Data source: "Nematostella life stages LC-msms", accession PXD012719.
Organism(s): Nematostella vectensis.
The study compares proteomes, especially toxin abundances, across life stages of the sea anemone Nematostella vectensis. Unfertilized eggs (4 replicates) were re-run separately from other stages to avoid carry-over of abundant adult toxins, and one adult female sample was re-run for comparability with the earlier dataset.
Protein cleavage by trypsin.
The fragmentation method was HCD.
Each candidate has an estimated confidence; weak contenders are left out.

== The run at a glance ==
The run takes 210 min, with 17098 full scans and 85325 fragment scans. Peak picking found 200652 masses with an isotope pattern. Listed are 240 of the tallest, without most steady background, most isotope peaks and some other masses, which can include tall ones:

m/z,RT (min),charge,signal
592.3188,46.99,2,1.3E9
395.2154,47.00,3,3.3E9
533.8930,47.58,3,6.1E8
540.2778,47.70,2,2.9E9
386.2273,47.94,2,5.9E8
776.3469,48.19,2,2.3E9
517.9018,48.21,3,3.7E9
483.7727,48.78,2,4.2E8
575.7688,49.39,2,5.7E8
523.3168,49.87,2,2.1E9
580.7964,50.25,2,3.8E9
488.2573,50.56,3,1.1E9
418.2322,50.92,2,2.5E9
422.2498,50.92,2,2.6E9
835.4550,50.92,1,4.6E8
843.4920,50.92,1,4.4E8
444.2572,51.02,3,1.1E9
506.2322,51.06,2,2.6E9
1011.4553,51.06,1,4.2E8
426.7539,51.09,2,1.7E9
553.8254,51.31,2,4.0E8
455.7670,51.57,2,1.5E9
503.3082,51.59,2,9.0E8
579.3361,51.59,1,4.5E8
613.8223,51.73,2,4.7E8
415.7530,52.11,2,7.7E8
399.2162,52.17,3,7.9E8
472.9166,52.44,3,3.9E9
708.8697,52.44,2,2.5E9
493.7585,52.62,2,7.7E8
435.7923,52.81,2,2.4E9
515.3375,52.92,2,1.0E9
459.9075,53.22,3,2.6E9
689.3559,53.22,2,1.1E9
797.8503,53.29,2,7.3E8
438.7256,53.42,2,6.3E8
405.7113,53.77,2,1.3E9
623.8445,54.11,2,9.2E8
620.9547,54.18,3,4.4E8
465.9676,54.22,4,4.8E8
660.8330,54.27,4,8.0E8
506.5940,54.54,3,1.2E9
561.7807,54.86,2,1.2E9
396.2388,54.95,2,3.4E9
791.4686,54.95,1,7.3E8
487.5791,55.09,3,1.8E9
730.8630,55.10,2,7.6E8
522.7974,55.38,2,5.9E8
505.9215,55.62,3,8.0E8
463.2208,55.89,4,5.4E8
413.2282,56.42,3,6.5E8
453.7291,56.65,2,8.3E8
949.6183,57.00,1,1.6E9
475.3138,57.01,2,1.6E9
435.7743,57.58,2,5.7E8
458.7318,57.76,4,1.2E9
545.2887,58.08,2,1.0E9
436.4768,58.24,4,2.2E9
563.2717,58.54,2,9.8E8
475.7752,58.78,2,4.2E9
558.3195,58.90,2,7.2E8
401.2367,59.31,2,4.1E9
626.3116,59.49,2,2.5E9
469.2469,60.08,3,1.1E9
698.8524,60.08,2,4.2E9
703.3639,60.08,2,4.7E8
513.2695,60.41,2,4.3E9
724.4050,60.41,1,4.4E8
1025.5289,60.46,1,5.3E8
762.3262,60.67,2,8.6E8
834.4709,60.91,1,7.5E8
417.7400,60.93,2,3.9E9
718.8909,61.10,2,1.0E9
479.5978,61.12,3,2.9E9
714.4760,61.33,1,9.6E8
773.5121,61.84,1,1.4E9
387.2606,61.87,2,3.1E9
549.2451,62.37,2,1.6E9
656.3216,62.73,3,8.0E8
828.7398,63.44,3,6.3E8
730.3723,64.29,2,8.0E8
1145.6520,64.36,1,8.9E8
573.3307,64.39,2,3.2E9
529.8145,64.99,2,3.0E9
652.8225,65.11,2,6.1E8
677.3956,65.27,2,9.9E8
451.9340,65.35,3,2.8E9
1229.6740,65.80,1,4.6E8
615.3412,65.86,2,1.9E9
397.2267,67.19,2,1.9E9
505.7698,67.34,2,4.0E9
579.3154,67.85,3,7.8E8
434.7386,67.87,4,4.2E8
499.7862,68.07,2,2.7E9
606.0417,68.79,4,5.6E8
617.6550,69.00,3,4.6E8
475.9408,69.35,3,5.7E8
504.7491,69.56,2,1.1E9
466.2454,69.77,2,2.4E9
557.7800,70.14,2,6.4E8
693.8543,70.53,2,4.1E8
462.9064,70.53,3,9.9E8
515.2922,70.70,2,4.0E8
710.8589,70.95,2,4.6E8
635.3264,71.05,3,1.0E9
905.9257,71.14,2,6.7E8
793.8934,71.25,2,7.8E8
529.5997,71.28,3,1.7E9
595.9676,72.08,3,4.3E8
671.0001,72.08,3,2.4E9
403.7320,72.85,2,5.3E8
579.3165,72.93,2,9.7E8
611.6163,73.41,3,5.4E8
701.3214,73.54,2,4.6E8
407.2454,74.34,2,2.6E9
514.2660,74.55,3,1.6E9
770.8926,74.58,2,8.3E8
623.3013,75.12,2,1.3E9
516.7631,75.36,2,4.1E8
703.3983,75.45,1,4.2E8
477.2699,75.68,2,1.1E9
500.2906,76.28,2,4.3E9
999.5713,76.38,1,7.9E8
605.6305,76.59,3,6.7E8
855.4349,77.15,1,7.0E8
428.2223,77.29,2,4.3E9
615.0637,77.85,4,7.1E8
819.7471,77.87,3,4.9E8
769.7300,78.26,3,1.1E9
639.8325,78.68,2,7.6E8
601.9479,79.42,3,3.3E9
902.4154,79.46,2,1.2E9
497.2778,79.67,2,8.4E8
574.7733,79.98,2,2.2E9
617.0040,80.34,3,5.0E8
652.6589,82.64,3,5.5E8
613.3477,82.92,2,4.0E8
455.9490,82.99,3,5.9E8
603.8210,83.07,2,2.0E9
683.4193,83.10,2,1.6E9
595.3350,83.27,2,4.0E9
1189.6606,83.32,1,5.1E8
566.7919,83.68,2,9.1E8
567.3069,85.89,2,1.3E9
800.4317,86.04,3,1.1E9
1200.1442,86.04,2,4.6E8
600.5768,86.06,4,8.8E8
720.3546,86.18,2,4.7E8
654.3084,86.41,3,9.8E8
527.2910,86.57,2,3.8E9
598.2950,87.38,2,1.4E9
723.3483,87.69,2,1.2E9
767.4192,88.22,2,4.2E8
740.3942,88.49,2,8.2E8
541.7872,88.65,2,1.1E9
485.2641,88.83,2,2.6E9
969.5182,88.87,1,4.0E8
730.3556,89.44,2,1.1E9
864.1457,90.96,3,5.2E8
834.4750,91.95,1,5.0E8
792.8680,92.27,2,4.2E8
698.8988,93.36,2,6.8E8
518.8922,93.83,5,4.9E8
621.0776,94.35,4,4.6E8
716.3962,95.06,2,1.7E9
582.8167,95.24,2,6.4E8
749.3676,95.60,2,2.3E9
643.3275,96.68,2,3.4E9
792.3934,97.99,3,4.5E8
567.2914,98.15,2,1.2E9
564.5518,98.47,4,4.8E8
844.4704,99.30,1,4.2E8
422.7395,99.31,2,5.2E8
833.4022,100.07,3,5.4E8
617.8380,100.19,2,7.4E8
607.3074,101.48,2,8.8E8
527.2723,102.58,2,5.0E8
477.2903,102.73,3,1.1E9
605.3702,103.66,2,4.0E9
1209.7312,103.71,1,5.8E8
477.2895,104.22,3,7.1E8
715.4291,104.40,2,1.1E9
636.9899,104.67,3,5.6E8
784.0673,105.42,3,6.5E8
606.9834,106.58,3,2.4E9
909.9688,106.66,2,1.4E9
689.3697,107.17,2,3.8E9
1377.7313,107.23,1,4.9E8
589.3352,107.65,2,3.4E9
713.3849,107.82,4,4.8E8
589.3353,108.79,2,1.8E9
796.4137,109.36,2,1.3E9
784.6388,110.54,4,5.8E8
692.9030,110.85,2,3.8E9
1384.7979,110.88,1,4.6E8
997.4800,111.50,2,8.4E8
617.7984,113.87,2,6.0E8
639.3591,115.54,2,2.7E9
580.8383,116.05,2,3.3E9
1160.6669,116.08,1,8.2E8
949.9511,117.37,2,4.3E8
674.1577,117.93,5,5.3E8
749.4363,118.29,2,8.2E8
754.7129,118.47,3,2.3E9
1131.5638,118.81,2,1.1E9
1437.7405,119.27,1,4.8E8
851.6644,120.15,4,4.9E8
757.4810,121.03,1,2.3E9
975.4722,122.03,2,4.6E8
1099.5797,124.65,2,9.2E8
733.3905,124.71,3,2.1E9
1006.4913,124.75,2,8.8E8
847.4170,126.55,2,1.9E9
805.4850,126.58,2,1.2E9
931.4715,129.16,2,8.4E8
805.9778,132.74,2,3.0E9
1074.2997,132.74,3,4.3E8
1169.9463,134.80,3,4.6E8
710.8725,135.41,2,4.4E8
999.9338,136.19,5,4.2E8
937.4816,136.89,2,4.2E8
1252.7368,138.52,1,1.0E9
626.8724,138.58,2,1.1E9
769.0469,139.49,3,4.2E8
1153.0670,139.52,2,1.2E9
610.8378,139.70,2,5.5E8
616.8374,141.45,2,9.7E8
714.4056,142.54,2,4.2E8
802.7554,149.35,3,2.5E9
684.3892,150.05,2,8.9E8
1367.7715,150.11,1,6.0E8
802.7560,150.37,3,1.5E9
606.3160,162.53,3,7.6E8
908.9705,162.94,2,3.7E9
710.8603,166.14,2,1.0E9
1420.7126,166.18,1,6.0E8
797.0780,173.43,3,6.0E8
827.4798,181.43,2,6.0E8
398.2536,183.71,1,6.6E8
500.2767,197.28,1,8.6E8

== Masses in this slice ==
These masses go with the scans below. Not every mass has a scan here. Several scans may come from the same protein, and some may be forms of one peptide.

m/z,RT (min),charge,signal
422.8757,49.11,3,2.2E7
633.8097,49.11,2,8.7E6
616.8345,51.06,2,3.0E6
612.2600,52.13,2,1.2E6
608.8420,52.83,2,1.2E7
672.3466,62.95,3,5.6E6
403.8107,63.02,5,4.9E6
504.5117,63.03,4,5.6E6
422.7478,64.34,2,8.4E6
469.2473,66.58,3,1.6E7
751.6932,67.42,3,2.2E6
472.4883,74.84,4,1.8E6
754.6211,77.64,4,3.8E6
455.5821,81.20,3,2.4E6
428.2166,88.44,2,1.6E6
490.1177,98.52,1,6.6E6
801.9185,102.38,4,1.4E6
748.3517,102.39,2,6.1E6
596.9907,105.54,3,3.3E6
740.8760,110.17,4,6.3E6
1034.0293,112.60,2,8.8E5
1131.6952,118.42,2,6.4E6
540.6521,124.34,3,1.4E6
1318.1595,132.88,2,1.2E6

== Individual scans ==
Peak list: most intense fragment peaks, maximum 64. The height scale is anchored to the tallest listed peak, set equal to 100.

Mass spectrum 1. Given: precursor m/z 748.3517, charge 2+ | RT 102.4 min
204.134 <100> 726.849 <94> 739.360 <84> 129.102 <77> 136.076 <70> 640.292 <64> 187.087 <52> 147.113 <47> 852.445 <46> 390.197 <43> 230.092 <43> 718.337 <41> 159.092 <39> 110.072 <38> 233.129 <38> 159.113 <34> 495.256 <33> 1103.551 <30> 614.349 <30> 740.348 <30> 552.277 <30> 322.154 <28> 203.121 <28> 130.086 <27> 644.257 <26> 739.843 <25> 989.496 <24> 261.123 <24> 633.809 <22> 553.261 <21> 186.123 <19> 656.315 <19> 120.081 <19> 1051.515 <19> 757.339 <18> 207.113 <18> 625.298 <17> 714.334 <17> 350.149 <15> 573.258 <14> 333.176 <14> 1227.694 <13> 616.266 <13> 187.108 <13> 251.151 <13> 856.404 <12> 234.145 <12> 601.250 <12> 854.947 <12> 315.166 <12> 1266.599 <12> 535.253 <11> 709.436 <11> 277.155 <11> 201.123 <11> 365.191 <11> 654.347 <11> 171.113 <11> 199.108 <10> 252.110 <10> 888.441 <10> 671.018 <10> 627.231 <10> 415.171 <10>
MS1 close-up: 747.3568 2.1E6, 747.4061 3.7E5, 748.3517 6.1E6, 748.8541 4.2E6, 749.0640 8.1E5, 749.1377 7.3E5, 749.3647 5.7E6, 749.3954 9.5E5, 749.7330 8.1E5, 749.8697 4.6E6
Leading candidate: [Carbamyl]-WYNHIVSYGEGK (prob. 90%)
Protein: Elongation factor 1 beta central acidic region eukaryote domain-containing protein (NEMVEDRAFT_v1g173281, A7SQR0)
Matched peaks: 110.072 [imm. H] | 129.102 [y1-H2O] | 130.086 [y1-NH3] | 136.076 [imm. Y] | 147.113 [y1] | 159.092 [imm. W] | 186.123 [y2-H2O] | 187.108 [y2-NH3] | 204.134 [y2] | 230.092 [b1] | 251.151 [internal HI] | 252.110 [internal NH] | 315.166 [y3-H2O] | 333.176 [y3] | 365.191 [internal NHI] | 390.197 [y4] | 415.171 [internal YNH] | 495.256 [y9²⁺] | 535.253 [y5-H2O] | 552.277 [y10²⁺] | 553.261 [y5] | 573.258 [b9-H2O²⁺] | 616.266 [a4] | 625.298 [y11-NH3²⁺] | 627.231 [b4-NH3] | 633.809 [y11²⁺] | 640.292 [y6] | 644.257 [b4] | 739.360 [y7] | 739.843 [parent-NH3²⁺] | 740.348 [parent-NH3²⁺ M+1] | 757.339 [b5] | 852.445 [y8] | 856.404 [b6] | 989.496 [y9] | 1103.551 [y10] | 1266.599 [y11]

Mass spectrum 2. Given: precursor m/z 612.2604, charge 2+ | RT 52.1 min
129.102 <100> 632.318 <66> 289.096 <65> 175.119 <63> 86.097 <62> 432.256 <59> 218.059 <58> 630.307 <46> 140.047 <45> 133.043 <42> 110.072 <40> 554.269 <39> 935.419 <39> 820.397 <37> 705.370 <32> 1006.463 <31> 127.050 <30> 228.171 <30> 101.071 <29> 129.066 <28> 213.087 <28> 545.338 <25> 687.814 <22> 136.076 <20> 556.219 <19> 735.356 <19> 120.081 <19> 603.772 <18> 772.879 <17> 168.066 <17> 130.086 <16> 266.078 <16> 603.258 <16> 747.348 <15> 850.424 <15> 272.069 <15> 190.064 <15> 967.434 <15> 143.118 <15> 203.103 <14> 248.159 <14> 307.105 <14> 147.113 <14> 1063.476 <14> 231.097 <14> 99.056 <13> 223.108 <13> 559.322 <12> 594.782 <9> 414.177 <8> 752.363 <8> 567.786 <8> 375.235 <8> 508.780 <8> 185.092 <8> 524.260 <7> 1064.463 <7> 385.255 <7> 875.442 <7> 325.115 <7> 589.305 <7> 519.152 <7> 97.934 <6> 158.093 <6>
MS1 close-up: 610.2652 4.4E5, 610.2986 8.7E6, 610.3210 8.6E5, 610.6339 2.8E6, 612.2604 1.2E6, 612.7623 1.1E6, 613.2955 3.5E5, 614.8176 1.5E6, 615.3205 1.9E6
Leading candidate: C[Carbamidomethyl]GADDC[Carbamidomethyl]LGTVR (prob. 99%)
Protein: Histone-lysine N-methyltransferase (NEMVEDRAFT_v1g220581, A7T0S8)
Matched peaks: 86.097 [imm. L/I] | 133.043 [a1] | 158.093 [y1-NH3] | 175.119 [y1] | 190.064 [a2] | 218.059 [b2] | 289.096 [b3] | 375.235 [y3] | 432.256 [y4] | 519.152 [b5] | 545.338 [y5] | 603.258 [parent-H2O²⁺] | 705.370 [y6] | 820.397 [y7] | 935.419 [y8] | 1006.463 [y9] | 1063.476 [y10]

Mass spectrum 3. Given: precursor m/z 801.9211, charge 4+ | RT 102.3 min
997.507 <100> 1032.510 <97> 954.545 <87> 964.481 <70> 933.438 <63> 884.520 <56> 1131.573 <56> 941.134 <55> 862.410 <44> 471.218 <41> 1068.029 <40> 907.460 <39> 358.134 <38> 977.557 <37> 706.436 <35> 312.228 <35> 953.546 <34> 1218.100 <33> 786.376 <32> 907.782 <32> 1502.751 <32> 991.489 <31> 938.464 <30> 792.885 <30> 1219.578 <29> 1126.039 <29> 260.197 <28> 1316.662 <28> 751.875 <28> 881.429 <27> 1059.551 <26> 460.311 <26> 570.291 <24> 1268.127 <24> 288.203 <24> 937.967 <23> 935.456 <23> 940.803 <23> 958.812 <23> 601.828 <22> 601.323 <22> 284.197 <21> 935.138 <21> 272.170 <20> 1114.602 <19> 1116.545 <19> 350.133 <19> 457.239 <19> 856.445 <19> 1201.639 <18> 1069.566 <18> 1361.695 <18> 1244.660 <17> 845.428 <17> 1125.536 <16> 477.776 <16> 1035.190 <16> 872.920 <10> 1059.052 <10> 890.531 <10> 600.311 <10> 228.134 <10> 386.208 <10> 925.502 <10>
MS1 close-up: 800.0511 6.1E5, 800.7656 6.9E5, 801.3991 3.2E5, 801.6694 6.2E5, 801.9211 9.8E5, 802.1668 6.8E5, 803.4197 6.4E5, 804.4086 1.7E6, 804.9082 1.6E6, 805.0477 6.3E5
Leading candidate: VLVATGQVGKDPYIC[Carbamidomethyl]VWDSHSTETVSILK at M+2 (prob. 98%)
Protein: Echinoderm microtubule-associated protein-like 6 (NEMVEDRAFT_v1g83511, A7RIZ6)
Matched peaks: 260.197 [y2] | 284.197 [internal LVA] | 312.228 [b3] | 460.311 [y4] | 601.323 [y11²⁺] | 601.828 [y11²⁺ M+1] | 751.875 [y13²⁺] | 792.885 [y14-NH3²⁺] | 845.428 [y22³⁺] | 872.920 [y15-NH3²⁺] | 881.429 [y15²⁺] | 890.531 [y8] | 937.967 [y16²⁺] | 938.464 [y16²⁺ M+1] | 940.803 [y25³⁺] | 941.134 [y25³⁺ M+1] | 964.481 [y26³⁺] | 977.557 [y9] | 997.507 [y27³⁺] | 1035.190 [y28³⁺] | 1068.029 [y18²⁺] | 1114.602 [y10] | 1116.545 [y19-H2O²⁺] | 1125.536 [y19²⁺] | 1126.039 [y19²⁺ M+1] | 1201.639 [y11] | 1218.100 [y21²⁺] | 1316.662 [y12] | 1502.751 [y13]

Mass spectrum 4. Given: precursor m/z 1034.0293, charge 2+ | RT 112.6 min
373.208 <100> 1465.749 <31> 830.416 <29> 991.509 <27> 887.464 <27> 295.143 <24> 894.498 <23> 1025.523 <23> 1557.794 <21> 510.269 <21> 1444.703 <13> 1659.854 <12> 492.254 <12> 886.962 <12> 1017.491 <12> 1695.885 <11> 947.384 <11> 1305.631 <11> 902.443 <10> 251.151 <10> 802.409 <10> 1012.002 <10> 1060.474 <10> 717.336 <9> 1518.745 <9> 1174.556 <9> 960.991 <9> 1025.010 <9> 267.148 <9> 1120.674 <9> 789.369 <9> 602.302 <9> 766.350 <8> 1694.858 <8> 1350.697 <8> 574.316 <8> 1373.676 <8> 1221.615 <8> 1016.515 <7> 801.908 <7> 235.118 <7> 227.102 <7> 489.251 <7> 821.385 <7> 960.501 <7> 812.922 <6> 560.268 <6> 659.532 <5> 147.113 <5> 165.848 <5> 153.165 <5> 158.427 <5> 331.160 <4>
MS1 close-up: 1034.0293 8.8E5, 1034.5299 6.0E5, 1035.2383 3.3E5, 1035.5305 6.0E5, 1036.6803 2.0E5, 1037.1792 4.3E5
Leading candidate: FFLGHDDDIISLALHPEK (prob. 99%)
Protein: Echinoderm microtubule-associated protein-like 6 (NEMVEDRAFT_v1g83511, A7RIZ6)
Matched peaks: 147.113 [y1] | 227.102 [internal PE] | 235.118 [internal HP] | 251.151 [internal LH] | 267.148 [a2] | 295.143 [b2] | 373.208 [y3] | 492.254 [y4-H2O] | 510.269 [y4] | 574.316 [a5] | 602.302 [b5] | 717.336 [b6] | 801.908 [y14²⁺] | 802.409 [y14²⁺ M+1] | 830.416 [y15²⁺] | 886.962 [y16²⁺] | 887.464 [b16-H2O²⁺] | 894.498 [y8] | 947.384 [b8] | 960.501 [y17²⁺] | 960.991 [b17²⁺] | 1025.010 [parent-H2O²⁺] | 1025.523 [parent-NH3²⁺] | 1060.474 [b9] | 1120.674 [y10] | 1373.676 [b12] | 1444.703 [b13] | 1465.749 [y13] | 1557.794 [b14] | 1659.854 [y15] | 1694.858 [b15]

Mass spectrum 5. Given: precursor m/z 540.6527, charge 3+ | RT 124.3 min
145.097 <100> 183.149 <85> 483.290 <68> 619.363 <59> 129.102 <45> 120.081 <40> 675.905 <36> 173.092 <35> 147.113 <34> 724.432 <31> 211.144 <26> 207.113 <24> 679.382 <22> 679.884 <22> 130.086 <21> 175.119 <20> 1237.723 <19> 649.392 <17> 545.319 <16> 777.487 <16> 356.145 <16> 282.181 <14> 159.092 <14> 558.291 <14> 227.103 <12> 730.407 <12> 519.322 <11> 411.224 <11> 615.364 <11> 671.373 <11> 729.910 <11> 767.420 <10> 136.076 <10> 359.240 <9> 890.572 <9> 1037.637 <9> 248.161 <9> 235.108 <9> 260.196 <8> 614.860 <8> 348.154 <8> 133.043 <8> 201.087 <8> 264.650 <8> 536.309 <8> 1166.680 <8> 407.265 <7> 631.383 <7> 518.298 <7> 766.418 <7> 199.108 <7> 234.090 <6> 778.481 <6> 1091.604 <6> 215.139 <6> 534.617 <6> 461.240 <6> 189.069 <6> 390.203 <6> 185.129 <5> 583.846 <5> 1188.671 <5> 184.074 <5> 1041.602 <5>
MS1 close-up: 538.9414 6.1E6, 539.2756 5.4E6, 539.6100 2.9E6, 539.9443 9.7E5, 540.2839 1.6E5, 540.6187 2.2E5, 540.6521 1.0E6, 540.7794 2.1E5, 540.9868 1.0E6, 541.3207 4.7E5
Leading candidate: TAPIAEFLKLEFIK (prob. 99%)
Protein: Replication factor C subunit 2 (NEMVEDRAFT_v1g209082, A7SA25)
Matched peaks: 120.081 [imm. F] | 129.102 [y1-H2O] | 130.086 [y1-NH3] | 145.097 [a2] | 147.113 [y1] | 173.092 [b2] | 183.149 [internal PI-CO] | 185.129 [internal IA] | 201.087 [internal AE] | 211.144 [internal PI] | 260.196 [y2] | 282.181 [internal API] | 348.154 [internal AEF] | 390.203 [internal EFL] | 407.265 [y3] | 411.224 [internal PIAE] | 461.240 [internal IAEF] | 483.290 [y12³⁺] | 518.298 [y4-H2O] | 519.322 [y8²⁺] | 536.309 [y4] | 558.291 [internal PIAEF] | 583.846 [y9²⁺] | 619.363 [y10²⁺] | 631.383 [y5-H2O] | 649.392 [y5] | 671.373 [internal PIAEFL] | 675.905 [y11²⁺] | 724.432 [y12²⁺] | 777.487 [y6] | 890.572 [y7] | 1037.637 [y8] | 1166.680 [y9] | 1237.723 [y10]

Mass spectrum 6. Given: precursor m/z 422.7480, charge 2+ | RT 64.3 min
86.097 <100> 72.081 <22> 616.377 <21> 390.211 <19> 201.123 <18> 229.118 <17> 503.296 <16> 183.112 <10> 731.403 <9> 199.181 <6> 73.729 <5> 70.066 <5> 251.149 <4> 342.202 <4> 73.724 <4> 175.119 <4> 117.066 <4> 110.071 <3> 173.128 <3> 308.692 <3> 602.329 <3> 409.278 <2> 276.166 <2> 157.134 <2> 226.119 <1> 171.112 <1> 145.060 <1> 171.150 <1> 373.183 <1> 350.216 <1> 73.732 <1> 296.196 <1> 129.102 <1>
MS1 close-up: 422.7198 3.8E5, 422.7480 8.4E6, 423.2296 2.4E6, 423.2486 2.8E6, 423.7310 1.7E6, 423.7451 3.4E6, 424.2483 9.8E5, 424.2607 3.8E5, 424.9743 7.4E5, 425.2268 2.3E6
Leading candidate: LDLINTR (prob. 99%)
Protein: Echinoderm microtubule-associated protein-like 6 (NEMVEDRAFT_v1g83511, A7RIZ6)
Matched peaks: 86.097 [imm. L/I] | 175.119 [y1] | 201.123 [a2] | 229.118 [b2] | 276.166 [y2] | 308.692 [y5²⁺] | 342.202 [b3] | 373.183 [y3-NH3] | 390.211 [y3] | 503.296 [y4] | 616.377 [y5] | 731.403 [y6]

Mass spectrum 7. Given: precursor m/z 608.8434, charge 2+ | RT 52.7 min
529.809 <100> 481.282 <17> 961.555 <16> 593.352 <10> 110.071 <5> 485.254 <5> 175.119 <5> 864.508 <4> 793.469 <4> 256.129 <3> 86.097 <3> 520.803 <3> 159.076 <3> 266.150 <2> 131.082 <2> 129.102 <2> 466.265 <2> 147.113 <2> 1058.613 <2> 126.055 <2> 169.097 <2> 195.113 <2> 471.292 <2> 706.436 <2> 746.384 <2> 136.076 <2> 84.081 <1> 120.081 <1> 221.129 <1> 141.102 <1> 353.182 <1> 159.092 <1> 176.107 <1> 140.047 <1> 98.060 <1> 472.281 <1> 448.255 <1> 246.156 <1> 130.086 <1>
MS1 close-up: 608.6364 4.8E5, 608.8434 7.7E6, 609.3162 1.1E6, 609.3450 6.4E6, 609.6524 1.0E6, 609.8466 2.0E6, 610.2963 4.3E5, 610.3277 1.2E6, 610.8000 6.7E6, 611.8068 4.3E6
Leading candidate: SAPPASLPHALR (prob. 99%)
Protein: Elongation factor 1 beta central acidic region eukaryote domain-containing protein (NEMVEDRAFT_v1g173281, A7SQR0)
Matched peaks: 86.097 [imm. L/I] | 110.071 [imm. H] | 131.082 [a2] | 141.102 [internal AP-CO] | 159.076 [b2] | 169.097 [internal AP] | 175.119 [y1] | 195.113 [internal PP] | 256.129 [b3] | 266.150 [internal APP] | 353.182 [b4] | 466.265 [internal PPASL] | 472.281 [y9-H2O²⁺] | 481.282 [y9²⁺] | 520.803 [y10-H2O²⁺] | 529.809 [y10²⁺] | 593.352 [y5] | 706.436 [y6] | 793.469 [y7] | 864.508 [y8] | 961.555 [y9] | 1058.613 [y10]

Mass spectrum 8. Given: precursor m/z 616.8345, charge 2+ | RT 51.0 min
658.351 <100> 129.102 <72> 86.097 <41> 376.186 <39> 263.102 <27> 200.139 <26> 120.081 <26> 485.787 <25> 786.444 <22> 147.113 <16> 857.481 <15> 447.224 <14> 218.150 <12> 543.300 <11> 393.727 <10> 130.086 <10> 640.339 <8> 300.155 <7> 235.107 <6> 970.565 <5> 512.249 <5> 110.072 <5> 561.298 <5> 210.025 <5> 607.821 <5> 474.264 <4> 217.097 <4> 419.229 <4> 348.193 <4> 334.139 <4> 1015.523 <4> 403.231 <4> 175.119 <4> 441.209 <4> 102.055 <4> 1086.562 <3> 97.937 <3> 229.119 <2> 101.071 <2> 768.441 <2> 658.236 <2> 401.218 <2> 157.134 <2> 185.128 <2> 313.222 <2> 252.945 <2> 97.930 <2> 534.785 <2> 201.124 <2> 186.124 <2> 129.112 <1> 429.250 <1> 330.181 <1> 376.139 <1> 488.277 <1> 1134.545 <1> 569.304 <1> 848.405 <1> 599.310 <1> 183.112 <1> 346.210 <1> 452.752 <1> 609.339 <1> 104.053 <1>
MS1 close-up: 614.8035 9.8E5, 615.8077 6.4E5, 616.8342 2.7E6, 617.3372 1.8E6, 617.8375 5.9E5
Leading candidate: KGFELPWVEK (prob. 75%)
Protein: Replication factor C subunit 2 (NEMVEDRAFT_v1g209082, A7SA25), if the peptide is right
Matched peaks: 86.097 [imm. L/I] | 102.055 [imm. E] | 120.081 [imm. F] | 129.102 [y1-H2O] | 130.086 [y1-NH3] | 147.113 [y1] | 186.124 [b2] | 334.139 [internal GFE] | 447.224 [internal GFEL] | 512.249 [internal PWVE] | 534.785 [b9-H2O²⁺] | 543.300 [y4-H2O] | 561.298 [y4] | 607.821 [parent-H2O²⁺] | 640.339 [y5-H2O] | 658.351 [y5] | 1086.562 [b9]

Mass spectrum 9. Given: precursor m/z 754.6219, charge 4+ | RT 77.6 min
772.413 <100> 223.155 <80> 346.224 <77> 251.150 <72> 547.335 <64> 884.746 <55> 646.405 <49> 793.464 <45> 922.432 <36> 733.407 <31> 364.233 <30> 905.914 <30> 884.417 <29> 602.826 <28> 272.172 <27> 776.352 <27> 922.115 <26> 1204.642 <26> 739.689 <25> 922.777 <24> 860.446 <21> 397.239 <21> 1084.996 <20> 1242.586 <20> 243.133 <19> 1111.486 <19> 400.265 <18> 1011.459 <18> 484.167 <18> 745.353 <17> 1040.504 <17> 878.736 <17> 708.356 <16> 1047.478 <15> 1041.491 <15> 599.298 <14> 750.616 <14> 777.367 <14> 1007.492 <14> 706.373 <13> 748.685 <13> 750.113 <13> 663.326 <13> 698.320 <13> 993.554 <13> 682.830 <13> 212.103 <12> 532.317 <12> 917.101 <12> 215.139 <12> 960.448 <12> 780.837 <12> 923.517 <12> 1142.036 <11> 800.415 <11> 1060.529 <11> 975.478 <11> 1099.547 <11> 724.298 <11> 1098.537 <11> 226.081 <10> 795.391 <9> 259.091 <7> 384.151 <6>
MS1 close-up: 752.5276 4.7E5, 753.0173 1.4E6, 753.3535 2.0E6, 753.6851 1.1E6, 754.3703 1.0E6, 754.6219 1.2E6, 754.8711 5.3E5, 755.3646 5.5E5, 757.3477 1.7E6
Leading candidate: HILPASNLSYTNHSC[Carbamidomethyl]DPNAEFVFKPR at M+1 (prob. 99%)
Protein: Histone-lysine N-methyltransferase (NEMVEDRAFT_v1g220581, A7T0S8)
Matched peaks: 212.103 [internal PN] | 223.155 [a2] | 251.150 [b2] | 272.172 [y2] | 346.224 [b3-H2O] | 364.233 [b3] | 397.239 [y6²⁺] | 400.265 [y3] | 532.317 [b5] | 547.335 [y4] | 602.826 [y10²⁺] | 646.405 [y5] | 698.320 [b19³⁺] | 733.407 [b7] | 750.113 [parent-NH3⁴⁺] | 793.464 [y6] | 884.417 [y23³⁺] | 884.746 [y23³⁺ M+1] | 905.914 [b16²⁺] | 922.115 [y24³⁺] | 993.554 [y8] | 1011.459 [b18²⁺] | 1041.491 [y17²⁺] | 1084.996 [y18²⁺] | 1111.486 [b20²⁺] | 1204.642 [y10]

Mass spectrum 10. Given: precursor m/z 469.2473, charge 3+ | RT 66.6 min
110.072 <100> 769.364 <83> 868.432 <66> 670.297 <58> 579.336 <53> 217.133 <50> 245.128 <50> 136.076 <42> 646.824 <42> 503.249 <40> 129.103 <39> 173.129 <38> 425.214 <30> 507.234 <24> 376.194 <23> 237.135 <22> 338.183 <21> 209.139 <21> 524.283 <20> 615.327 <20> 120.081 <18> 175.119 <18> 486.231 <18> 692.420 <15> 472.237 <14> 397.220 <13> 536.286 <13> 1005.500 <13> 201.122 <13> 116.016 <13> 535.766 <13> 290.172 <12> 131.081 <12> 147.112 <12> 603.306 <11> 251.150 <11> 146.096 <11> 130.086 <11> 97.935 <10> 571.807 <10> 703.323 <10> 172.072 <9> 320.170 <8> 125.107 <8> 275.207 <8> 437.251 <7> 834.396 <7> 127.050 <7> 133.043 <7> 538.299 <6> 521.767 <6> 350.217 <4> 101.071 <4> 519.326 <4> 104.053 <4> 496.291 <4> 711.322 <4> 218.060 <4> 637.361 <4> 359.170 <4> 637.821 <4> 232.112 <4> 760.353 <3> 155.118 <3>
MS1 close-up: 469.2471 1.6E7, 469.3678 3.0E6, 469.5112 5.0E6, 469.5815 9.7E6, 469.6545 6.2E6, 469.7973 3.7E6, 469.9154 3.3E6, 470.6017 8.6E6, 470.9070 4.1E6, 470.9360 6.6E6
Leading candidate: unknown

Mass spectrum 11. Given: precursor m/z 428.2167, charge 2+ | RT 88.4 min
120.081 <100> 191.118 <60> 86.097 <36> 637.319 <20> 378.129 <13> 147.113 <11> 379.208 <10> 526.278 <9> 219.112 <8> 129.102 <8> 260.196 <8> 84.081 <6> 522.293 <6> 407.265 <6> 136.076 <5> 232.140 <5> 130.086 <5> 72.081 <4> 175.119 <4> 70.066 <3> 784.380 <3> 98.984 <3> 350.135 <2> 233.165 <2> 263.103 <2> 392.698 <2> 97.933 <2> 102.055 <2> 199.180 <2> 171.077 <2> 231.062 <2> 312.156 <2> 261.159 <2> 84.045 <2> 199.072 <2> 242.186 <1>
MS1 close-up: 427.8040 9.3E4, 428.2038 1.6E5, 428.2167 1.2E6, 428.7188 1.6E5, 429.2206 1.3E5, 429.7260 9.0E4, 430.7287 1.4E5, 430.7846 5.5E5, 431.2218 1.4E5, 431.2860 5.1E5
Leading candidate: AFEDFVK (prob. 25%)
Protein: N-acetyltransferase domain-containing protein (NEMVEDRAFT_v1g244688, A7SEG0), if the peptide is right
Matched peaks: 72.081 [imm. V] | 84.045 [imm. E-H2O] | 84.081 [imm. K-NH3] | 102.055 [imm. E] | 120.081 [imm. F] | 129.102 [y1-H2O] | 130.086 [y1-NH3] | 147.113 [y1] | 191.118 [a2] | 219.112 [b2] | 263.103 [internal DF] | 392.698 [y6²⁺] | 637.319 [y5] | 784.380 [y6]

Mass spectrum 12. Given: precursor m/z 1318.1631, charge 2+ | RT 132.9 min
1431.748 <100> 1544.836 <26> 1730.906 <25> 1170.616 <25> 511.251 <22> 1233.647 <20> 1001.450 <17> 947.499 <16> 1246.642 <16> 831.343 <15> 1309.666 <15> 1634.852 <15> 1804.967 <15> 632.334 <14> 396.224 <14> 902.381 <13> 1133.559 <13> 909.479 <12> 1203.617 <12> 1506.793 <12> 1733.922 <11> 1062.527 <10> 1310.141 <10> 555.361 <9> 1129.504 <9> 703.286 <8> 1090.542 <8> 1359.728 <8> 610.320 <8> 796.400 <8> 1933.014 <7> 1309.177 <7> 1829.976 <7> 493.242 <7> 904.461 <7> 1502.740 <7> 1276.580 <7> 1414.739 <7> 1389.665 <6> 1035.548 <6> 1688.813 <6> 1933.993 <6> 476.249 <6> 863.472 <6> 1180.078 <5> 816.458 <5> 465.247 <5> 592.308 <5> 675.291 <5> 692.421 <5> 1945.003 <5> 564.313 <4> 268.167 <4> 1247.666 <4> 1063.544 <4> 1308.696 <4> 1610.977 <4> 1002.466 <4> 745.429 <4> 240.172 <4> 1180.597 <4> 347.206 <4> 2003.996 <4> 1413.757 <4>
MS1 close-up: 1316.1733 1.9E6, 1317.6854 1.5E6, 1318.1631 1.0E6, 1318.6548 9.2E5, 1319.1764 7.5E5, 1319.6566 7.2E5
Leading candidate: YIC[Carbamidomethyl]EHQAVQFLLADMAIGVETAR (prob. 90%)
Protein: Medium-chain specific acyl-CoA dehydrogenase, mitochondrial (NEMVEDRAFT_v1g125111, A7SNP7)
Matched peaks: 347.206 [y3] | 476.249 [y4] | 632.334 [y6] | 675.291 [a5] | 703.286 [b5] | 745.429 [y7] | 816.458 [y8] | 831.343 [b6] | 902.381 [b7] | 947.499 [y9] | 1001.450 [b8] | 1035.548 [y19²⁺] | 1062.527 [y10] | 1129.504 [b9] | 1133.559 [y11] | 1180.078 [y21²⁺] | 1246.642 [y12] | 1276.580 [b10] | 1359.728 [y13] | 1389.665 [b11] | 1502.740 [b12] | 1506.793 [y14] | 1634.852 [y15] | 1688.813 [b14] | 1733.922 [y16] | 1804.967 [y17] | 1933.014 [y18] | 2003.996 [b17]
Looks chimeric with: FFPGIQDVWLPTPSWGNHGPILR, 2+, precursor 1317.69. Ions: 555.361 [y5] | 692.421 [y6] | 904.461 [b8] | 1203.617 [b10] | 1233.647 [y11] | 1431.748 [y13] | 1544.836 [y14] | 1730.906 [y15] | 1829.976 [y16] | 1945.003 [y17]

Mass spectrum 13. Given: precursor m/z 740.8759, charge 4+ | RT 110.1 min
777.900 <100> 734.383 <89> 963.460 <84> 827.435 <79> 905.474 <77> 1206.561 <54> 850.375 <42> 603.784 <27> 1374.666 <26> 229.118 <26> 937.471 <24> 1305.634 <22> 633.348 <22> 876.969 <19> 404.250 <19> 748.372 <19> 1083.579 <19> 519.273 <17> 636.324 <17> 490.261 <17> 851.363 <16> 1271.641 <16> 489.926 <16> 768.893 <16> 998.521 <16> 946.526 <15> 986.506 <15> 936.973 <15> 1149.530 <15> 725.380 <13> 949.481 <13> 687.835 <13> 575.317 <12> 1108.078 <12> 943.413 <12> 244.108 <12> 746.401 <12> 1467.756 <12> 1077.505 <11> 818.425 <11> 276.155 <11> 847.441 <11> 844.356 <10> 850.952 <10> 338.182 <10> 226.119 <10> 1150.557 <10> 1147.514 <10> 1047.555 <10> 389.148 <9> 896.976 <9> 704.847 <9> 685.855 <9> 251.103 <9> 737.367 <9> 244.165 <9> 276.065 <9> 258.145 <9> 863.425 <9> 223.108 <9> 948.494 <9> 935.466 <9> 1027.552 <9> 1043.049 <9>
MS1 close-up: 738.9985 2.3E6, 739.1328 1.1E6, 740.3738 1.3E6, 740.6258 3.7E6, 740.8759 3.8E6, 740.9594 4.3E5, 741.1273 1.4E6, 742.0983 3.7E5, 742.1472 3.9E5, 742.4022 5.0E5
Leading candidate: KGEFLC[Carbamidomethyl]DLWGVVSPVGMHTVQVDKEK at M+2 (prob. 99%)
Protein: Histone-lysine N-methyltransferase (NEMVEDRAFT_v1g220581, A7T0S8)
Matched peaks: 223.108 [b4-NH3²⁺] | 229.118 [internal DL] | 244.108 [internal WG] | 258.145 [y2-H2O] | 276.065 [internal C[Carbamidomethyl]D] | 276.155 [y2] | 338.182 [internal HTV] | 389.148 [internal LC[Carbamidomethyl]D] | 404.250 [y3] | 489.926 [y13³⁺] | 490.261 [y13³⁺ M+1] | 519.273 [y4] | 575.317 [b5] | 603.784 [b10²⁺] | 636.324 [y11²⁺] | 685.855 [y12²⁺] | 725.380 [y13-H2O²⁺] | 734.383 [y13²⁺] | 737.367 [b13-H2O²⁺] | 746.401 [y6] | 768.893 [y14-H2O²⁺] | 777.900 [y14²⁺] | 818.425 [y15-H2O²⁺] | 827.435 [y15²⁺] | 850.375 [b7] | 876.969 [y16²⁺] | 905.474 [y17²⁺] | 935.466 [a8] | 946.526 [y8] | 963.460 [b8] | 998.521 [y18²⁺] | 1083.579 [y9] | 1149.530 [b9] | 1206.561 [b10] | 1271.641 [y11] | 1305.634 [b11] | 1467.756 [y13]

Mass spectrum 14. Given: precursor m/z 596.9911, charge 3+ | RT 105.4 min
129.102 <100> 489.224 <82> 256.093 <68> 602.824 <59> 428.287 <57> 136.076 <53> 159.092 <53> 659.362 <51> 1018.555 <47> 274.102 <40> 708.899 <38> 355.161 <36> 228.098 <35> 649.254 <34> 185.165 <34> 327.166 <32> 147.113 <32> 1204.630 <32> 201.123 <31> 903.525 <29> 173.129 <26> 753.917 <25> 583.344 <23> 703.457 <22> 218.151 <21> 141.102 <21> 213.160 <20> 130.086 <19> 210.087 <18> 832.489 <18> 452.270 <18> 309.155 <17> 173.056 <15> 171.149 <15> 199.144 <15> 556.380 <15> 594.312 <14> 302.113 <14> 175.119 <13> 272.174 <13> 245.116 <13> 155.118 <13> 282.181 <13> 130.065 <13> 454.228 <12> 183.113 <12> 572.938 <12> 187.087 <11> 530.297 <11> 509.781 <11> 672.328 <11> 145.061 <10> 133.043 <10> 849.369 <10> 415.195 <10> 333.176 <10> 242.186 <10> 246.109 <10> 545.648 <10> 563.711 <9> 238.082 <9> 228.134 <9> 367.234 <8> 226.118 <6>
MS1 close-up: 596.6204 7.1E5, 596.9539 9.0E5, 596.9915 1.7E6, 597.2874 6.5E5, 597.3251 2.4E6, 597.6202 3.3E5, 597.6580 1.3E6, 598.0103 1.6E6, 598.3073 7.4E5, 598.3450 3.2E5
Leading candidate: DGTVVLWDAEFKPIAK (prob. 99%)
Protein: Echinoderm microtubule-associated protein-like 6 (NEMVEDRAFT_v1g83511, A7RIZ6)
Matched peaks: 129.102 [y1-H2O] | 130.086 [y1-NH3] | 145.061 [a2] | 147.113 [y1] | 159.092 [imm. W] | 171.149 [internal VV-CO] | 173.056 [b2] | 185.165 [internal VL-CO] | 199.144 [internal VV] | 201.123 [y2-NH3] | 213.160 [internal VL] | 218.151 [y2] | 246.109 [a3] | 256.093 [b3-H2O] | 274.102 [b3] | 282.181 [internal PIA] | 302.113 [internal WD] | 355.161 [b4-H2O] | 415.195 [internal LWD] | 428.287 [y4] | 452.270 [y8²⁺] | 454.228 [b5-H2O] | 509.781 [y9²⁺] | 556.380 [y5] | 594.312 [y10-NH3²⁺] | 602.824 [y10²⁺] | 659.362 [y11²⁺] | 672.328 [b12-H2O²⁺] | 703.457 [y6] | 708.899 [y12²⁺] | 832.489 [y7] | 903.525 [y8] | 1018.555 [y9] | 1204.630 [y10]

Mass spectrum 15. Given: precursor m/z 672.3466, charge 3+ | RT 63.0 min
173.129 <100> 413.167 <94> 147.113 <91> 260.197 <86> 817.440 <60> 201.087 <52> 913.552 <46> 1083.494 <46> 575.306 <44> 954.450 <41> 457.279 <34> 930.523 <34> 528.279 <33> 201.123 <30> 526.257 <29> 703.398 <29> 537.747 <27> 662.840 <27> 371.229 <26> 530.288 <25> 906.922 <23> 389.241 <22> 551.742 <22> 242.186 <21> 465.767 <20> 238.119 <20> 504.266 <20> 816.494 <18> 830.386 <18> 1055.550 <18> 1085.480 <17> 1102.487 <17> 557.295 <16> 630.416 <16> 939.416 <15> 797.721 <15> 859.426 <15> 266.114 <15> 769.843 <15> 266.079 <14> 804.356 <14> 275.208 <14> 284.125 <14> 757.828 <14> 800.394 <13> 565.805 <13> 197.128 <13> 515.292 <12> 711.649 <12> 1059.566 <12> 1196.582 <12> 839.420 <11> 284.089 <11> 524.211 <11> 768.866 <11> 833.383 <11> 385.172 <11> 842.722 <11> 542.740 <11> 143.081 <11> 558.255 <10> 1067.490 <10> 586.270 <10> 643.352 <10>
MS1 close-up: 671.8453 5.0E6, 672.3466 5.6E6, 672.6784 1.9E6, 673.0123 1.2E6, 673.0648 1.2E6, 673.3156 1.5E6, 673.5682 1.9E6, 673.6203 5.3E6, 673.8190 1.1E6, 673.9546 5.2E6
Leading candidate: AAEHDKTGEYPWEIIKK (prob. 99%)
Protein: Medium-chain specific acyl-CoA dehydrogenase, mitochondrial (NEMVEDRAFT_v1g125111, A7SNP7)
Matched peaks: 143.081 [b2] | 147.113 [y1] | 275.208 [y2] | 457.279 [y7²⁺] | 524.211 [b5] | 542.740 [b10-H2O²⁺] | 551.742 [b10²⁺] | 630.416 [y5] | 757.828 [b13²⁺] | 816.494 [y6] | 913.552 [y7] | 939.416 [b9] | 1102.487 [b10]

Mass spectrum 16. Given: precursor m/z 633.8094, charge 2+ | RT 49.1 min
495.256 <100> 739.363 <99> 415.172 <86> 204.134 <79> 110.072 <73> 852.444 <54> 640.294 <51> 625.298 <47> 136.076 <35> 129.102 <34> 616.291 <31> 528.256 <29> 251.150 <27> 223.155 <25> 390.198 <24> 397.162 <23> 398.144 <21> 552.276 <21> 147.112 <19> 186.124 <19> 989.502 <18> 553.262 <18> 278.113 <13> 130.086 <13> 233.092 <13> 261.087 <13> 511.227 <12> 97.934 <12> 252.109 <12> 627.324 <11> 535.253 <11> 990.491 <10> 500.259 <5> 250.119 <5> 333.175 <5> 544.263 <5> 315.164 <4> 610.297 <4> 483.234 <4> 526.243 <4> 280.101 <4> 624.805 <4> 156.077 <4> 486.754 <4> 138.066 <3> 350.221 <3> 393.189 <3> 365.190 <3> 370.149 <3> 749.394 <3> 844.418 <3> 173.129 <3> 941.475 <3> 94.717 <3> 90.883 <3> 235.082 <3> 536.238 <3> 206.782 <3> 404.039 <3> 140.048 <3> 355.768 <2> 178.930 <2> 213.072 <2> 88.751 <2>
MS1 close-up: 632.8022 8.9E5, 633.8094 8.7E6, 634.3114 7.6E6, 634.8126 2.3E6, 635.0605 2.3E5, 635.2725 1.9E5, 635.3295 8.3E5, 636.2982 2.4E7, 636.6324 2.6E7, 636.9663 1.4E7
Compared with scan 1, the neutral mass is about 229.08 Da lighter. Recurring here: scan 1's y4, y5, y6, y7, y8, y9, y9²⁺ and y10²⁺. Moved by the same mass: scan 1's b4 to 415.172 (b3 here), b5 to 528.256 (b4 here), b6 to 627.324 (b5 here).
Leading candidate: YNHIVSYGEGK (prob. 99%)
Protein: Elongation factor 1 beta central acidic region eukaryote domain-containing protein (NEMVEDRAFT_v1g173281, A7SQR0)
Matched peaks: 110.072 [imm. H] | 129.102 [y1-H2O] | 130.086 [y1-NH3] | 136.076 [imm. Y] | 147.112 [y1] | 186.124 [y2-H2O] | 204.134 [y2] | 223.155 [internal HI-CO] | 250.119 [a2] | 251.150 [internal HI] | 252.109 [internal NH] | 261.087 [b2-NH3] | 278.113 [b2] | 315.164 [y3-H2O] | 333.175 [y3] | 350.221 [internal HIV] | 390.198 [y4] | 397.162 [b3-H2O] | 398.144 [b3-NH3] | 415.172 [b3] | 495.256 [y9²⁺] | 500.259 [a4] | 511.227 [b4-NH3] | 528.256 [b4] | 535.253 [y5-H2O] | 536.238 [y5-NH3] | 552.276 [y10²⁺] | 553.262 [y5] | 610.297 [b5-NH3] | 624.805 [parent-H2O²⁺] | 625.298 [parent-NH3²⁺] | 627.324 [b5] | 640.294 [y6] | 739.363 [y7] | 852.444 [y8] | 989.502 [y9]

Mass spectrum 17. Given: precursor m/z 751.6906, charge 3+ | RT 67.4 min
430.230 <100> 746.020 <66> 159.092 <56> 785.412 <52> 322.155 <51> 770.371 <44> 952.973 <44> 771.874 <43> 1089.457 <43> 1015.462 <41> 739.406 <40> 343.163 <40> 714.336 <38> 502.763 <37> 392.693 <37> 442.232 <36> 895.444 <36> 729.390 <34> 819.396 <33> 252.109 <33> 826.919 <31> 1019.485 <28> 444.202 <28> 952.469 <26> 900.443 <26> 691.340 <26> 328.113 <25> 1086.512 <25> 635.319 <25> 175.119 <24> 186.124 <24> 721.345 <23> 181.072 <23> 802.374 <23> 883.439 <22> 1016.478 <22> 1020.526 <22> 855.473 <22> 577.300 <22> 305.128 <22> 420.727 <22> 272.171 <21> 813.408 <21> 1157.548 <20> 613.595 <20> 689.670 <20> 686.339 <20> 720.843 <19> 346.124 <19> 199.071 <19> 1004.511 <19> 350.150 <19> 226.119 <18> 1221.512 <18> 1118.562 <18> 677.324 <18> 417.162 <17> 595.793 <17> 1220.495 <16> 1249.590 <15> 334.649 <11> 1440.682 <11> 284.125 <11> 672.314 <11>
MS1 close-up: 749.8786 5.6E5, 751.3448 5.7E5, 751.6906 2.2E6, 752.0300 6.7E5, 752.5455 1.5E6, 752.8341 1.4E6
Leading candidate: WYNHIVSYGEGKQNFPGEK (prob. 90%)
Protein: Elongation factor 1 beta central acidic region eukaryote domain-containing protein (NEMVEDRAFT_v1g173281, A7SQR0)
Matched peaks: 159.092 [imm. W] | 186.124 [internal GK] | 252.109 [internal NH] | 284.125 [internal PGE] | 322.155 [a2] | 350.150 [b2] | 430.230 [y4] | 502.763 [y9²⁺] | 577.300 [y5] | 595.793 [y11²⁺] | 635.319 [y17³⁺] | 677.324 [y12²⁺] | 686.339 [a5] | 689.670 [y18³⁺] | 691.340 [y6] | 714.336 [b5] | 720.843 [y13²⁺] | 721.345 [y13²⁺ M+1] | 746.020 [parent-NH3³⁺] | 770.371 [y14²⁺] | 785.412 [a6] | 802.374 [y7-NH3] | 813.408 [b6] | 819.396 [y7] | 826.919 [y15²⁺] | 895.444 [y16²⁺] | 900.443 [b7] | 952.469 [y17²⁺] | 952.973 [y17²⁺ M+1] | 1004.511 [y9] | 1440.682 [y13]

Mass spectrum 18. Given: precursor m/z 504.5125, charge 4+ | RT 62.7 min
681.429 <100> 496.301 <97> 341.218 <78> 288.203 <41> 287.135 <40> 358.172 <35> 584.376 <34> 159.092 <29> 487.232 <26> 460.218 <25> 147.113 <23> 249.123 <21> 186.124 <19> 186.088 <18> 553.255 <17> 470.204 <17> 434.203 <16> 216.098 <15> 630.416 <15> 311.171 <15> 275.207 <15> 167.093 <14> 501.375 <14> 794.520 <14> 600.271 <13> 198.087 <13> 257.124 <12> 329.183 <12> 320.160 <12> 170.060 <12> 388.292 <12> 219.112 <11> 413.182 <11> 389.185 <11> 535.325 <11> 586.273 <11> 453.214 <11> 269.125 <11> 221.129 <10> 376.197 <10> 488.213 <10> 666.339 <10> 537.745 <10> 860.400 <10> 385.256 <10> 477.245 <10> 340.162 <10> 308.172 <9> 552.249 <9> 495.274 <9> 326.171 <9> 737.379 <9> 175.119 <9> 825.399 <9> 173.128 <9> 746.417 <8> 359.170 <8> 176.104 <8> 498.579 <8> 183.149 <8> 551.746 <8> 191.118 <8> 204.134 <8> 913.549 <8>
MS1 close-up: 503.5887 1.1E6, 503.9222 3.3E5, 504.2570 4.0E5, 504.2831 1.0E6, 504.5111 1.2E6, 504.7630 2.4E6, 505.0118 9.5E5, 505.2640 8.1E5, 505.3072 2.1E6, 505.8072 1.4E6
The same neutral mass as scan 15, at another charge and at about the same time. Recurring here: that scan's b10²⁺, y1, y2, y5 and y7.
Leading candidate: AAEHDKTGEYPWEIIKK (prob. 90%)
Protein: Medium-chain specific acyl-CoA dehydrogenase, mitochondrial (NEMVEDRAFT_v1g125111, A7SNP7)
Matched peaks: 147.113 [y1] | 159.092 [imm. W] | 275.207 [y2] | 388.292 [y3] | 470.204 [b9²⁺] | 501.375 [y4] | 551.746 [b10²⁺] | 552.249 [b10²⁺ M+1] | 600.271 [b11²⁺] | 630.416 [y5] | 746.417 [y12²⁺] | 913.549 [y7]

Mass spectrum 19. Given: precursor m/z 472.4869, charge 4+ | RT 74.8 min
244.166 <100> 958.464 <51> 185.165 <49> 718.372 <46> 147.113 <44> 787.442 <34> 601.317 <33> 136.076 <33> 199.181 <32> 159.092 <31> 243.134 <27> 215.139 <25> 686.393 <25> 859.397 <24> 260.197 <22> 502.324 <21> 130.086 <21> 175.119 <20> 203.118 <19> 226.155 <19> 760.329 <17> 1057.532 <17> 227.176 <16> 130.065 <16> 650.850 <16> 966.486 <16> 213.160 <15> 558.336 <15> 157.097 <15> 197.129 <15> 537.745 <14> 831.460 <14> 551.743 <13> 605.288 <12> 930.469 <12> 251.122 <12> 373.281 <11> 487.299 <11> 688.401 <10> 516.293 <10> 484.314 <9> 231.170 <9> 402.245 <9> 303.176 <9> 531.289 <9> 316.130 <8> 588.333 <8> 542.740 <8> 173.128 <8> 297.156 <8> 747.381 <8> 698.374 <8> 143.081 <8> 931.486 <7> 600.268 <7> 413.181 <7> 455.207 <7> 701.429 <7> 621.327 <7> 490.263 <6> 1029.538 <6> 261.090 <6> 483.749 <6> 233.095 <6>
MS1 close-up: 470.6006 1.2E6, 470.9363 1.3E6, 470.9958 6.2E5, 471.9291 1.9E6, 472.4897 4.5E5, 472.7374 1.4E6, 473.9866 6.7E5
Against scan 15, the neutral mass is about 128.10 Da lighter. Recurring here: that scan's b2, b10²⁺ and y1. Shifted by that mass: scan 15's y5 to 502.324 (y4 here), y6 to 688.401 (y5 here).
Leading candidate: AAEHDKTGEYPWEIIK (prob. 90%)
Protein: Medium-chain specific acyl-CoA dehydrogenase, mitochondrial (NEMVEDRAFT_v1g125111, A7SNP7)
Matched peaks: 130.086 [y1-NH3] | 136.076 [imm. Y] | 143.081 [b2] | 147.113 [y1] | 159.092 [imm. W] | 260.197 [y2] | 373.281 [y3] | 413.181 [internal PWE] | 484.314 [y4-H2O] | 502.324 [y4] | 542.740 [b10-H2O²⁺] | 551.743 [b10²⁺] | 600.268 [b11²⁺] | 688.401 [y5] | 931.486 [y7-NH3]
Looks chimeric with: ILLDDSIR, 2+, precursor 472.77. Ions: 175.119 [y1] | 227.176 [b2] | 490.263 [y4] | 605.288 [y5] | 718.372 [y6] | 831.460 [y7]

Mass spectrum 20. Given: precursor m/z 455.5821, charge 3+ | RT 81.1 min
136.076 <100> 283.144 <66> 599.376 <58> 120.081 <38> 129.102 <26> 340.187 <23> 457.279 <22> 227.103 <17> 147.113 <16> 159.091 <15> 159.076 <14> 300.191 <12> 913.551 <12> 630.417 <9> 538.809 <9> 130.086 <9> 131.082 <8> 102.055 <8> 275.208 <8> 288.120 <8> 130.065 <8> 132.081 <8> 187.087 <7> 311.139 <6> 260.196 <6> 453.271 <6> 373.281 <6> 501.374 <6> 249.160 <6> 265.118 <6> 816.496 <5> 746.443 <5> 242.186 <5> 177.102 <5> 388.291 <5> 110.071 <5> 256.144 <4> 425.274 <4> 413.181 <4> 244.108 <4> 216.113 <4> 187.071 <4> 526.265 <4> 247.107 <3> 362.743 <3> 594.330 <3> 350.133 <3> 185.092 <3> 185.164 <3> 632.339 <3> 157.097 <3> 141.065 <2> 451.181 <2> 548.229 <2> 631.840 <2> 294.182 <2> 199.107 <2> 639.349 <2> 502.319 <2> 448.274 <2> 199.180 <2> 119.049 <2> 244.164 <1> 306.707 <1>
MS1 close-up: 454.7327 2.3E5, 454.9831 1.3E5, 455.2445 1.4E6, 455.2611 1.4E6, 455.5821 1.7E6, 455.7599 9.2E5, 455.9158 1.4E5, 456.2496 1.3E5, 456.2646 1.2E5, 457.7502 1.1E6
Leading candidate: TGEYPWEIIKK at M+1 (prob. 99%)
Protein: Medium-chain specific acyl-CoA dehydrogenase, mitochondrial (NEMVEDRAFT_v1g125111, A7SNP7)
Matched peaks: 102.055 [imm. E] | 129.102 [y1-H2O] | 130.086 [y1-NH3] | 131.082 [a2] | 136.076 [imm. Y] | 141.065 [b2-H2O] | 147.113 [y1] | 159.076 [b2] | 159.091 [imm. W] | 187.071 [internal GE] | 242.186 [internal IK] | 275.208 [y2] | 288.120 [b3] | 306.707 [y5-H2O²⁺] | 350.133 [internal GEY] | 388.291 [y3] | 413.181 [internal PWE] | 448.274 [y7-H2O²⁺] | 451.181 [b4] | 457.279 [y7²⁺] | 501.374 [y4] | 526.265 [internal PWEI] | 538.809 [y8²⁺] | 548.229 [b5] | 594.330 [y9-H2O²⁺] | 630.417 [y5] | 631.840 [y10²⁺] | 632.339 [y10²⁺ M+1] | 639.349 [internal PWEII] | 816.496 [y6] | 913.551 [y7]

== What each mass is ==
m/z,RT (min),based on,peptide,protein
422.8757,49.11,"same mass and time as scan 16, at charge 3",YNHIVSYGEGK,Elongation factor 1 beta central acidic region eukaryote domain-containing protein (A7SQR0)
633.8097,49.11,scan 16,YNHIVSYGEGK,Elongation factor 1 beta central acidic region eukaryote domain-containing protein (A7SQR0)
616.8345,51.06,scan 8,KGFELPWVEK (uncertain),"Replication factor C subunit 2 (A7SA25), if the peptide is right"
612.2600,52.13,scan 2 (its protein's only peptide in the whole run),C[Carbamidomethyl]GADDC[Carbamidomethyl]LGTVR,Histone-lysine N-methyltransferase (A7T0S8) (rests on one peptide)
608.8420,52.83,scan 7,SAPPASLPHALR,Elongation factor 1 beta central acidic region eukaryote domain-containing protein (A7SQR0)
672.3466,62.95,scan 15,AAEHDKTGEYPWEIIKK,"Medium-chain specific acyl-CoA dehydrogenase, mitochondrial (A7SNP7)"
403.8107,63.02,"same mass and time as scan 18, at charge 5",AAEHDKTGEYPWEIIKK,"Medium-chain specific acyl-CoA dehydrogenase, mitochondrial (A7SNP7)"
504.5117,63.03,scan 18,AAEHDKTGEYPWEIIKK,"Medium-chain specific acyl-CoA dehydrogenase, mitochondrial (A7SNP7)"
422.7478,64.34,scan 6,LDLINTR,Echinoderm microtubule-associated protein-like 6 (A7RIZ6)
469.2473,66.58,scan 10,unlabelled,-
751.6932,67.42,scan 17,WYNHIVSYGEGKQNFPGEK,Elongation factor 1 beta central acidic region eukaryote domain-containing protein (A7SQR0)
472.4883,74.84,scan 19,AAEHDKTGEYPWEIIK,"Medium-chain specific acyl-CoA dehydrogenase, mitochondrial (A7SNP7)"
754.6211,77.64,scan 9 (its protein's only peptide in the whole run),HILPASNLSYTNHSC[Carbamidomethyl]DPNAEFVFKPR at M+1,Histone-lysine N-methyltransferase (A7T0S8) (rests on one peptide)
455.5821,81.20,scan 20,TGEYPWEIIKK at M+1,"Medium-chain specific acyl-CoA dehydrogenase, mitochondrial (A7SNP7)"
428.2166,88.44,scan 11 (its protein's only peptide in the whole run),AFEDFVK (only a guess),"N-acetyltransferase domain-containing protein (A7SEG0), if the peptide is right (rests on one peptide)"
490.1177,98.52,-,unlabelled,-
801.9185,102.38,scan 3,VLVATGQVGKDPYIC[Carbamidomethyl]VWDSHSTETVSILK at M+2,Echinoderm microtubule-associated protein-like 6 (A7RIZ6)
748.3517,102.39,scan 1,[Carbamyl]-WYNHIVSYGEGK,Elongation factor 1 beta central acidic region eukaryote domain-containing protein (A7SQR0)
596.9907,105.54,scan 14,DGTVVLWDAEFKPIAK,Echinoderm microtubule-associated protein-like 6 (A7RIZ6)
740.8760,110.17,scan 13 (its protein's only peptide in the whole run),KGEFLC[Carbamidomethyl]DLWGVVSPVGMHTVQVDKEK at M+2,Histone-lysine N-methyltransferase (A7T0S8) (rests on one peptide)
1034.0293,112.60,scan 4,FFLGHDDDIISLALHPEK,Echinoderm microtubule-associated protein-like 6 (A7RIZ6)
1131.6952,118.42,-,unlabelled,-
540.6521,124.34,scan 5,TAPIAEFLKLEFIK,Replication factor C subunit 2 (A7SA25)
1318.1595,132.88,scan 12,YIC[Carbamidomethyl]EHQAVQFLLADMAIGVETAR,"Medium-chain specific acyl-CoA dehydrogenase, mitochondrial (A7SNP7)"

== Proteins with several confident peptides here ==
- Scans 1, 7, 16 and 17: 4 peptides of Elongation factor 1 beta central acidic region eukaryote domain-containing protein (NEMVEDRAFT_v1g173281, A7SQR0). These scans cover residues 43-73 of its 165 residues.
- Scans 2, 9 and 13: 3 peptides of Histone-lysine N-methyltransferase (NEMVEDRAFT_v1g220581, A7T0S8). These scans cover residues 26-77 and 123-133 of its 160 residues.
- Scans 3, 4, 6 and 14: 4 peptides of Echinoderm microtubule-associated protein-like 6 (NEMVEDRAFT_v1g83511, A7RIZ6). These scans cover residues 56-102 and 256-278 of its 657 residues.
- Scans 12, 15, 18, 19 and 20: 4 peptides of Medium-chain specific acyl-CoA dehydrogenase, mitochondrial (NEMVEDRAFT_v1g125111, A7SNP7). These scans cover residues 33-49 and 279-301 of its 392 residues.